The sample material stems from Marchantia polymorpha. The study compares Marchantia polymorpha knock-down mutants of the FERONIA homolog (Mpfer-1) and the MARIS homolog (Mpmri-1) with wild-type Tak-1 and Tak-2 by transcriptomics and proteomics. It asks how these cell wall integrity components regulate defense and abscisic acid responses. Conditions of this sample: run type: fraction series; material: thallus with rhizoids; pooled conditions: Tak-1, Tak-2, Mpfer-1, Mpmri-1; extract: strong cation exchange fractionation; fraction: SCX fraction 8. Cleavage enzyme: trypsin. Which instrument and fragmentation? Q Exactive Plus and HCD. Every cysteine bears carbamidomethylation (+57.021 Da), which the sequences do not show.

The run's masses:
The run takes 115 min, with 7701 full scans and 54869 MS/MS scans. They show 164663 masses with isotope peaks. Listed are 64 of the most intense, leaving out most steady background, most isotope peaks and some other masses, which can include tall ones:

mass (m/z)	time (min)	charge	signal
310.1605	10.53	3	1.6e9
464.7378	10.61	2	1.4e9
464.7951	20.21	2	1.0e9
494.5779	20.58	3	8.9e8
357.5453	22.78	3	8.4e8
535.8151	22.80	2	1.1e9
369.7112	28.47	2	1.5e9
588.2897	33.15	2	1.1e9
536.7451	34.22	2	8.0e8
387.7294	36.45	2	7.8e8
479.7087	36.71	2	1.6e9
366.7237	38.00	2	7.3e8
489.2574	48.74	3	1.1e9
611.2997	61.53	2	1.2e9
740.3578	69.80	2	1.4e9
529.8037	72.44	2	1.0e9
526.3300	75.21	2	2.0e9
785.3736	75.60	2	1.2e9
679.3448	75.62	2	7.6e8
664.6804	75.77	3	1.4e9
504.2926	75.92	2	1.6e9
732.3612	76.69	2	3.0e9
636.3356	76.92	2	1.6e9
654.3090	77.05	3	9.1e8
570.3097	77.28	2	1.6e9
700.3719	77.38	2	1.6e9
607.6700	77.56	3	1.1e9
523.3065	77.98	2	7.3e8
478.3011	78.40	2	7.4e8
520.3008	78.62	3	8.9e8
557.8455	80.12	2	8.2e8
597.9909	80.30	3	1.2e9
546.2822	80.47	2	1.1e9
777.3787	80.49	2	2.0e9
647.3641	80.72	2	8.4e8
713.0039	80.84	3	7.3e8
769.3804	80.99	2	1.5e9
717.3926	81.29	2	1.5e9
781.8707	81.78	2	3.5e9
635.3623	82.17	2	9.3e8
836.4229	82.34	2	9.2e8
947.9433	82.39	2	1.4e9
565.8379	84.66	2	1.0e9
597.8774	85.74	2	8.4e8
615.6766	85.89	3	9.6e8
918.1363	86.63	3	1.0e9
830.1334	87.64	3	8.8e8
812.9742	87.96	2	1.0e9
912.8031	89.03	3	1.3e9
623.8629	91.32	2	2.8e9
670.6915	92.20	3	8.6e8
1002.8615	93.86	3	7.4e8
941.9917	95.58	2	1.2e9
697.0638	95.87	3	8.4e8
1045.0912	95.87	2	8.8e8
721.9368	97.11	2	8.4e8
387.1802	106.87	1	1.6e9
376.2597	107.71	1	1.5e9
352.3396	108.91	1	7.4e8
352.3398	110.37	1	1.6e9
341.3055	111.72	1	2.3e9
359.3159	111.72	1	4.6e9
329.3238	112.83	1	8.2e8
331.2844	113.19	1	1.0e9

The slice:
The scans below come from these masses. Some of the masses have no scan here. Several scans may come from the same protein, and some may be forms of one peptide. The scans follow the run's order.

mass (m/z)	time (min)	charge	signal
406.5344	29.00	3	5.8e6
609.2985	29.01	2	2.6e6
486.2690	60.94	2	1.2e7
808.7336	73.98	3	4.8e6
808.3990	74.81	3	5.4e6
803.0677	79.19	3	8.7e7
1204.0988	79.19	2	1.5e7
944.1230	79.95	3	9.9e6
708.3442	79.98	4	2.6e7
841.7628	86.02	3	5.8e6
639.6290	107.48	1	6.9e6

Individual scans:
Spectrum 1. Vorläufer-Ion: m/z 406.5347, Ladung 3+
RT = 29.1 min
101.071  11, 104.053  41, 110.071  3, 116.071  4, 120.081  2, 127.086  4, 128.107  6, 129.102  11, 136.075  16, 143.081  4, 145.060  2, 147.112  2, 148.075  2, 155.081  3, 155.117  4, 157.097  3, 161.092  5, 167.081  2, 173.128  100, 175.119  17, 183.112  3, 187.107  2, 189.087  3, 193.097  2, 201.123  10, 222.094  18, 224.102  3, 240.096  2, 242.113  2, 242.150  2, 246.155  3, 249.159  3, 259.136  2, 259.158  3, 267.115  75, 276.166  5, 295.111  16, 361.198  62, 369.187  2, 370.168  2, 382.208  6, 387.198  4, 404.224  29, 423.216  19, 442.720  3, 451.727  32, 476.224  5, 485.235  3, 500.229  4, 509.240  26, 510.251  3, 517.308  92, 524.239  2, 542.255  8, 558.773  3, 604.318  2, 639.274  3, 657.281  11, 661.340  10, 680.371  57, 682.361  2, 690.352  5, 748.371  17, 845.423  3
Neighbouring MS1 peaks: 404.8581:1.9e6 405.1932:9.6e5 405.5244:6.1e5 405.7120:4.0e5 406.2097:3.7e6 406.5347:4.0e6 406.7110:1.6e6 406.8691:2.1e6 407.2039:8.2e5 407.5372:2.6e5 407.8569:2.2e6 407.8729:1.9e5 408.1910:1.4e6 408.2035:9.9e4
Top candidate: TVDGPSGKDWR
Match confidence: 99%
Runners-up: none
Annotation:
173.13 → a2
175.12 → y1
183.11 → b2-H2O
201.12 → b2
224.10 → GPS-H2O internal
242.11 → GPS internal
361.20 → y2
423.22 → y7^2
442.72 → y8-H2O^2
451.73 → y8^2
476.22 → y3
485.24 → PSGKD internal
500.23 → y9-H2O^2
509.24 → y9^2
558.77 → y10^2
604.32 → y4
661.34 → y5
748.37 → y6
845.42 → y7

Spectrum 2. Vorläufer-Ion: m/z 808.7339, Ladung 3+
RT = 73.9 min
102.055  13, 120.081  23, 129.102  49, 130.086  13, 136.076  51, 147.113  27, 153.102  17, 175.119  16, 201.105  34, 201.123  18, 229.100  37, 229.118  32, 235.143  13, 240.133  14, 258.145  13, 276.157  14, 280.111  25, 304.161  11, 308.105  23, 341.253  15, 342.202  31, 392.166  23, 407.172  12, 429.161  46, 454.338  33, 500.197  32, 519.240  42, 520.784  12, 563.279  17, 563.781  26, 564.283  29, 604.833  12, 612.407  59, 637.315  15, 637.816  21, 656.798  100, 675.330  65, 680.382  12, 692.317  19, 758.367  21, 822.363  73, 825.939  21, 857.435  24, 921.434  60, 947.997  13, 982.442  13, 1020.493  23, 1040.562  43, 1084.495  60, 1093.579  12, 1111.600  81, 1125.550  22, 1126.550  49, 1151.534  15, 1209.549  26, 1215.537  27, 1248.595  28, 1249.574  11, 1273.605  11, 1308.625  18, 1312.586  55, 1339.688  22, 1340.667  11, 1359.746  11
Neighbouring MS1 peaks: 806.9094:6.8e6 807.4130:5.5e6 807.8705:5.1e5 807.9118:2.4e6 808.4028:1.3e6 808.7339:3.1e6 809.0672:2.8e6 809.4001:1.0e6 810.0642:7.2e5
Top candidate: KVIISAPSEDAPMYVM[Oxidation]GVNEEK isolated at M+1
Match confidence: 99%
Runners-up: none
Annotation:
102.06 → Imm-E
129.10 → y1-H2O
130.09 → y1-NH3
136.08 → Imm-Y
147.11 → y1
201.11 → PM-CO internal
201.12 → IS internal
229.10 → PM internal
258.15 → y2-H2O
276.16 → y2
341.25 → b3
392.17 → PMY internal
429.16 → PSED internal
454.34 → b4
500.20 → PSEDA internal
519.24 → y4
520.78 → b10^2
604.83 → b12^2
612.41 → b6
656.80 → y11^2
675.33 → y6
692.32 → y12^2
758.37 → y7-CH4SO
822.36 → y7
857.44 → y8-CH4SO
921.43 → y8
1020.49 → y9-CH4SO
1040.56 → b10
1084.50 → y9
1093.58 → b11-H2O
1111.60 → b11
1151.53 → y10-CH4SO
1215.54 → y10
1248.60 → y11-CH4SO
1312.59 → y11
1339.69 → b13

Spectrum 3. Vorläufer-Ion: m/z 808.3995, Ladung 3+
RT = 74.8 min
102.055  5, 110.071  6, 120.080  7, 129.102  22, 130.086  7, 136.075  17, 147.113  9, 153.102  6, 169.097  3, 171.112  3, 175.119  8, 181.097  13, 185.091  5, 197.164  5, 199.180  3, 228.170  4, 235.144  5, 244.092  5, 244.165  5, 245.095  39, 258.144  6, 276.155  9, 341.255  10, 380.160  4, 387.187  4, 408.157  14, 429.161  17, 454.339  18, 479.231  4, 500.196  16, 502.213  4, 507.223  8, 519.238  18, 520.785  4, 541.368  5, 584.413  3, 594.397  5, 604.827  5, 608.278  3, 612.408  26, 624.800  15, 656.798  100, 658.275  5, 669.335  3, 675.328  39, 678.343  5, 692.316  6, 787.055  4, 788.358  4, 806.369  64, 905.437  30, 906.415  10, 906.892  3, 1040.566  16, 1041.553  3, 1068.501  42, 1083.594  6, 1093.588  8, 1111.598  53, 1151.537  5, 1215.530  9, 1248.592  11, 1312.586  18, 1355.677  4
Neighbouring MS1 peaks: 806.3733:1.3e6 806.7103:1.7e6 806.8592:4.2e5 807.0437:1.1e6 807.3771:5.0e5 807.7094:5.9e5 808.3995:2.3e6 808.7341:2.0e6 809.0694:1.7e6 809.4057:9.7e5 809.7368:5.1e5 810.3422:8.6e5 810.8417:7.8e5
Top candidate: KVIISAPSEDAPM[Oxidation]YVMGVNEEK
Match confidence: 99%
Runners-up: none
Annotation:
102.06 → Imm-E
129.10 → y1-H2O
130.09 → y1-NH3
136.08 → Imm-Y
147.11 → y1
169.10 → AP internal
185.09 → PS internal
228.17 → b2
244.09 → NE internal
245.10 → PM[Oxidation] internal
258.14 → y2-H2O
276.16 → y2
341.26 → b3
387.19 → y3-H2O
408.16 → PM[Oxidation]Y internal
429.16 → PSED internal
454.34 → b4
500.20 → PSEDA internal
502.21 → y4-NH3
507.22 → PM[Oxidation]YV internal
519.24 → y4
520.79 → b10^2
541.37 → b5
584.41 → a6
594.40 → b6-H2O
604.83 → b12^2
608.28 → y10^2
612.41 → b6
624.80 → y11-CH4SO^2
656.80 → y11^2
669.34 → b13-H2O^2
675.33 → y6
678.34 → b13^2
692.32 → y12^2
788.36 → y7-H2O
806.37 → y7
905.44 → y8
1040.57 → b10
1068.50 → y9
1093.59 → b11-H2O
1111.60 → b11
1151.54 → y10-CH4SO
1215.53 → y10
1248.59 → y11-CH4SO
1312.59 → y11
1355.68 → b13

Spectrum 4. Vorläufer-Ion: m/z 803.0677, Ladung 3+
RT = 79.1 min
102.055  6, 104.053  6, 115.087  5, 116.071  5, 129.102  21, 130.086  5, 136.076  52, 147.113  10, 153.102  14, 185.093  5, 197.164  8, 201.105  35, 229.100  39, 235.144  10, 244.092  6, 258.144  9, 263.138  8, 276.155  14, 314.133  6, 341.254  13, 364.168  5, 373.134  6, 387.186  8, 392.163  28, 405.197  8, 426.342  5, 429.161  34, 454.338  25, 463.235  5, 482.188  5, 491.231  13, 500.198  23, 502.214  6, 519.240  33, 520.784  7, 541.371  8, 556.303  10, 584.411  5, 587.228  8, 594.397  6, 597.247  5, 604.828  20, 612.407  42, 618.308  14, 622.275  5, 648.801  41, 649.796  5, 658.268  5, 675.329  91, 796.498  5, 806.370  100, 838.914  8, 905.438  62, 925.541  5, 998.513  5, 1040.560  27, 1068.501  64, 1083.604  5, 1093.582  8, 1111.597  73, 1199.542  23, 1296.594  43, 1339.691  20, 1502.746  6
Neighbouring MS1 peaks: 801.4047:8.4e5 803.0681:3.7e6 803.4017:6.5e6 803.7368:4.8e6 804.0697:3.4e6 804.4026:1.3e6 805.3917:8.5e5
Compared with scan 3, the neutral mass is about 16.00 Da lighter. The peaks in common include scan 3's b12^2, y1, y2, y4, y6, y7, y8 and y9. Moved by the same mass, divided by the ion's charge: that scan's b13 to 1339.69, y10 to 1199.54, y11 to 1296.59, y11^2 to 648.80.
Top candidate: KVIISAPSEDAPMYVMGVNEEK
Match confidence: 99%
Runners-up: none
Annotation:
102.06 → Imm-E
104.05 → Imm-M
129.10 → y1-H2O
130.09 → y1-NH3
136.08 → Imm-Y
147.11 → y1
185.09 → PS internal
201.11 → PM-CO internal
229.10 → PM internal
235.14 → YV-CO internal
244.09 → NE internal
258.14 → y2-H2O
263.14 → YV internal
276.16 → y2
314.13 → PSE internal
341.25 → b3
373.13 → NEE internal
387.19 → y3-H2O
392.16 → PMY internal
405.20 → y3
426.34 → a4
429.16 → PSED internal
454.34 → b4
491.23 → PMYV internal
500.20 → PSEDA internal
502.21 → y4-NH3
519.24 → y4
520.78 → b10^2
541.37 → b5
556.30 → b11^2
584.41 → a6
594.40 → b6-H2O
597.25 → PSEDAP internal
604.83 → b12^2
612.41 → b6
618.31 → y5
622.28 → PMYVM internal
648.80 → y11^2
675.33 → y6
796.50 → b8
806.37 → y7
905.44 → y8
925.54 → b9
1040.56 → b10
1068.50 → y9
1083.60 → a11
1093.58 → b11-H2O
1111.60 → b11
1199.54 → y10
1296.59 → y11
1339.69 → b13
1502.75 → b14

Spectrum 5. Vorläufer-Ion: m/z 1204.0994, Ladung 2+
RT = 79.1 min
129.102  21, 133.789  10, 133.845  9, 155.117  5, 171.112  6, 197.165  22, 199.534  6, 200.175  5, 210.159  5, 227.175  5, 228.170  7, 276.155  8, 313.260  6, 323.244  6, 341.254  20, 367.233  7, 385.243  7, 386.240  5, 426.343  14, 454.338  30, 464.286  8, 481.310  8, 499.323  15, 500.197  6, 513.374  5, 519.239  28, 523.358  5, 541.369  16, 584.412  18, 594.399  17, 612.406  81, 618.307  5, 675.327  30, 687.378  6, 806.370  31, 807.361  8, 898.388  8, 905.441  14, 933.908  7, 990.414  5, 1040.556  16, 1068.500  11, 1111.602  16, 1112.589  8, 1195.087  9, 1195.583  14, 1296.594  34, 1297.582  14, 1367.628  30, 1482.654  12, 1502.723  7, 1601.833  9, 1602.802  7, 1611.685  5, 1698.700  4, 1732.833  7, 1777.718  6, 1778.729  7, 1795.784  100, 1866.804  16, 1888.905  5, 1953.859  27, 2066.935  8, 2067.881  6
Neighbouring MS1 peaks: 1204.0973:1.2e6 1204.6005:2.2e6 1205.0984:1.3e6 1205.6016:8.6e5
Same neutral mass as scan 4, in a different charge state and at about the same time. The peaks in common include that scan's y2, y4, y5, y6, y7, y8, y9 and y11.
Top candidate: KVIISAPSEDAPMYVMGVNEEK
Match confidence: 99%
Runners-up: none
Annotation:
129.10 → y1-H2O
200.18 → a2
210.16 → b2-H2O
227.18 → II internal
228.17 → b2
276.16 → y2
313.26 → a3
323.24 → b3-H2O
341.25 → b3
385.24 → IISA internal
426.34 → a4
454.34 → b4
500.20 → PSEDA internal
513.37 → a5
519.24 → y4
523.36 → b5-H2O
541.37 → b5
584.41 → a6
594.40 → b6-H2O
612.41 → b6
618.31 → y5
675.33 → y6
806.37 → y7
898.39 → y16^2
905.44 → y8
933.91 → y17^2
1040.56 → b10
1068.50 → y9
1111.60 → b11
1195.09 → prec-H2O^2
1195.58 → prec-NH3^2
1296.59 → y11
1367.63 → y12
1482.65 → y13
1601.83 → b15
1611.69 → y14
1795.78 → y16
1866.80 → y17
1953.86 → y18
2066.94 → y19

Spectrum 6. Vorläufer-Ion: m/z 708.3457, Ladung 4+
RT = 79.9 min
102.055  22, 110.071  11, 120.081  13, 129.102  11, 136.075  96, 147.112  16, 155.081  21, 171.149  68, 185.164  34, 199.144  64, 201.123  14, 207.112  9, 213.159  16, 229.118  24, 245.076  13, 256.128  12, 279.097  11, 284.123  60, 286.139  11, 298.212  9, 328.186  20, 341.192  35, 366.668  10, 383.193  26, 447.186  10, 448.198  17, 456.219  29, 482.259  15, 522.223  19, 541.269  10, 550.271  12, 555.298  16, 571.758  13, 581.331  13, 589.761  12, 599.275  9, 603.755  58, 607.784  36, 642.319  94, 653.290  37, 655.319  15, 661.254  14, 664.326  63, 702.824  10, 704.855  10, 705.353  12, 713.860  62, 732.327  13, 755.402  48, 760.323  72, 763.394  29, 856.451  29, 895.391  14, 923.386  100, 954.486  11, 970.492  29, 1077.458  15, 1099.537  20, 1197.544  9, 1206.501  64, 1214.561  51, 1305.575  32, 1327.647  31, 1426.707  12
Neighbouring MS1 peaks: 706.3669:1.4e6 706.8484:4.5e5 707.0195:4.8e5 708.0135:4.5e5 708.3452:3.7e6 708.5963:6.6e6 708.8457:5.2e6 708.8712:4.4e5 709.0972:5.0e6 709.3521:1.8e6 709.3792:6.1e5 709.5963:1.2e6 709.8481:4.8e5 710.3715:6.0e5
Top candidate: YDSTHGVYPGEVVVLDENTLSVDGHK
Match confidence: 99%
Runners-up: none
Annotation:
102.06 → Imm-E
110.07 → Imm-H
129.10 → y1-H2O
136.08 → Imm-Y
147.11 → y1
155.08 → PG internal
171.15 → VV-CO internal
185.16 → VL-CO internal
199.14 → VV internal
201.12 → LS internal
213.16 → VL internal
229.12 → EV internal
245.08 → DE internal
279.10 → b2
284.12 → PGE internal
286.14 → GEV internal
298.21 → VVV internal
328.19 → EVV internal
341.19 → y3
383.19 → PGEV internal
447.19 → YPGE internal
456.22 → y4
482.26 → PGEVV internal
541.27 → y10-H2O^2
550.27 → y10^2
581.33 → PGEVVV internal
599.28 → y11-NH3^2
603.76 → b11^2
607.78 → y11^2
642.32 → y6
653.29 → b12^2
655.32 → y12-H2O^2
661.25 → b6
664.33 → y12^2
702.82 → b13^2
704.86 → y13-H2O^2
705.35 → y13-NH3^2
713.86 → y13^2
732.33 → a7
755.40 → y7
760.32 → b7
763.39 → y14^2
856.45 → y8
895.39 → a8
923.39 → b8
954.49 → y18^2
970.49 → y9
1077.46 → b10
1099.54 → y10
1197.54 → y11-NH3
1206.50 → b11
1214.56 → y11
1305.58 → b12
1327.65 → y12
1426.71 → y13

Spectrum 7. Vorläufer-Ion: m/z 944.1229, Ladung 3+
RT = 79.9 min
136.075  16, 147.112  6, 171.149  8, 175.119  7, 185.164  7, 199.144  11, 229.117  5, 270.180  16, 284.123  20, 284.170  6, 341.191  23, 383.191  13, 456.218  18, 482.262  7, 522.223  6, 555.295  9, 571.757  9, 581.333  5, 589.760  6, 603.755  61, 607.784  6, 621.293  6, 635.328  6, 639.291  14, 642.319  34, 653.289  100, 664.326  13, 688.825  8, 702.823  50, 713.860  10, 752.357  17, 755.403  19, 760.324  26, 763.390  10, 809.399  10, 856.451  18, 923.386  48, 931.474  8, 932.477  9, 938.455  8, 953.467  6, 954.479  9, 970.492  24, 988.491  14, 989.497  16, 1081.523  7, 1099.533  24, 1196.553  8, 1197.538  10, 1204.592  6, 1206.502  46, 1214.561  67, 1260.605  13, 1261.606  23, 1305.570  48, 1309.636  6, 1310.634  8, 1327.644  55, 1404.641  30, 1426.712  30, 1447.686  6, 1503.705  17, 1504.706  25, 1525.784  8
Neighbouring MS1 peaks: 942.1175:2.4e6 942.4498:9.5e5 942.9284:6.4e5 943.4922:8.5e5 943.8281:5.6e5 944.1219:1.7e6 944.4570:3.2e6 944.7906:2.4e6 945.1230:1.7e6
The same neutral mass as scan 6, at another charge and at about the same time. Recurring here: that scan's y11, y11^2, y12, y12^2, y13, y13^2, y14^2 and y18^2.
Top candidate: YDSTHGVYPGEVVVLDENTLSVDGHK
Match confidence: 99%
Runners-up: none
Annotation:
136.08 → Imm-Y
147.11 → y1
171.15 → VV-CO internal
199.14 → VV internal
229.12 → EV internal
284.12 → PGE internal
284.17 → y2
341.19 → y3
383.19 → PGEV internal
456.22 → y4
482.26 → PGEVV internal
603.76 → b11^2
607.78 → y11^2
642.32 → y6
653.29 → b12^2
664.33 → y12^2
702.82 → b13^2
713.86 → y13^2
752.36 → b14^2
755.40 → y7
760.32 → b7
763.39 → y14^2
856.45 → y8
923.39 → b8
953.47 → y9-NH3
954.48 → y18^2
970.49 → y9
1081.52 → y10-H2O
1099.53 → y10
1196.55 → y11-H2O
1197.54 → y11-NH3
1206.50 → b11
1214.56 → y11
1305.57 → b12
1309.64 → y12-H2O
1310.63 → y12-H2O isotope
1327.64 → y12
1404.64 → b13
1426.71 → y13
1503.71 → b14
1504.71 → b14 isotope
1525.78 → y14

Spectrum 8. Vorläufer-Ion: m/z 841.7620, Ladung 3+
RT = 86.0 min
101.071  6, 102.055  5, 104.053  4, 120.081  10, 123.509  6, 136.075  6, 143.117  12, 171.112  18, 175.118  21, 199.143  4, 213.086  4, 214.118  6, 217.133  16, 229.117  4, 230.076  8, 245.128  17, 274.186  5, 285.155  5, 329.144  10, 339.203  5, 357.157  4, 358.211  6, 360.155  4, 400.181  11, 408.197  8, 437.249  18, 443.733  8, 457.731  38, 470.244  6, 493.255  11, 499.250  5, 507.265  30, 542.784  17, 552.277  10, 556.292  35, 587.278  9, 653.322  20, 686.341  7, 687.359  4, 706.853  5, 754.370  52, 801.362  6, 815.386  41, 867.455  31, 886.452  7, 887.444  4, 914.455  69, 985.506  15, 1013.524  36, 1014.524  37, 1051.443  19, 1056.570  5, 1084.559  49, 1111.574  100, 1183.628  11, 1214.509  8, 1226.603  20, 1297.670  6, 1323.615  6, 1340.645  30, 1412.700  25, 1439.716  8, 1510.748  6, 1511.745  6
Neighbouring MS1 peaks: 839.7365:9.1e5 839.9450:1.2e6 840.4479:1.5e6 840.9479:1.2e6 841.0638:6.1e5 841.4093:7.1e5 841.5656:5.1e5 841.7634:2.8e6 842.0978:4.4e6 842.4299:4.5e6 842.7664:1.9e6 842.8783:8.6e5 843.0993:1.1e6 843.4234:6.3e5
Top candidate: LSRDDVEVVAVNDPFLTTDYVR
Match confidence: 99%
Runners-up: none
Annotation:
102.06 → Imm-E
120.08 → Imm-F
136.08 → Imm-Y
143.12 → VA-CO internal
171.11 → VA internal
175.12 → y1
199.14 → VV internal
213.09 → DP internal
214.12 → VN internal
217.13 → PF-CO internal
229.12 → VE internal
230.08 → ND internal
245.13 → PF internal
274.19 → y2
285.16 → AVN internal
329.14 → VND internal
358.21 → PFL internal
360.16 → DPF internal
400.18 → AVND internal
408.20 → b7^2
437.25 → y3
457.73 → b8^2
499.25 → y8-NH3^2
507.27 → b9^2
542.78 → b10^2
552.28 → y4
556.29 → y9^2
587.28 → b5
653.32 → y5
686.34 → b6
706.85 → b13^2
754.37 → y6
815.39 → b7
867.46 → y7
914.46 → b8
1013.52 → b9
1014.52 → y8
1056.57 → a10
1084.56 → b10
1111.57 → y9
1183.63 → b11
1226.60 → y10
1297.67 → b12
1323.62 → y11-NH3
1340.65 → y11
1412.70 → b13
1439.72 → y12
1510.75 → y13
1511.75 → y13 isotope

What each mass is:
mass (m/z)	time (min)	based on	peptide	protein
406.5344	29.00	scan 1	TVDGPSGKDWR	Glyceraldehyde-3-phosphate dehydrogenase (A0A176W3A2)
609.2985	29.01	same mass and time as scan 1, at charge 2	TVDGPSGKDWR	Glyceraldehyde-3-phosphate dehydrogenase (A0A176W3A2)
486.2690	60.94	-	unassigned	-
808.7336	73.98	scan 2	KVIISAPSEDAPMYVM[Oxidation]GVNEEK isolated at M+1	Glyceraldehyde-3-phosphate dehydrogenase (A0A176W3A2)
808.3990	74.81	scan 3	KVIISAPSEDAPM[Oxidation]YVMGVNEEK	Glyceraldehyde-3-phosphate dehydrogenase (A0A176W3A2)
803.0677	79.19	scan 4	KVIISAPSEDAPMYVMGVNEEK	Glyceraldehyde-3-phosphate dehydrogenase (A0A176W3A2)
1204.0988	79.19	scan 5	KVIISAPSEDAPMYVMGVNEEK	Glyceraldehyde-3-phosphate dehydrogenase (A0A176W3A2)
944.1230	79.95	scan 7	YDSTHGVYPGEVVVLDENTLSVDGHK	Glyceraldehyde-3-phosphate dehydrogenase (A0A176W3A2)
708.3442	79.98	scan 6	YDSTHGVYPGEVVVLDENTLSVDGHK	Glyceraldehyde-3-phosphate dehydrogenase (A0A176W3A2)
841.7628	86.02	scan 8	LSRDDVEVVAVNDPFLTTDYVR	Glyceraldehyde-3-phosphate dehydrogenase (A0A176W3A2)
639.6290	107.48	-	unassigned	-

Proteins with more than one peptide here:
- Scans 1, 2, 3, 4, 5, 6, 7 and 8: 4 peptides of Glyceraldehyde-3-phosphate dehydrogenase (AXG93_4666s1030, A0A176W3A2). These scans cover residues 114-135, 140-165, 210-231 and 279-289 of its 433 residues.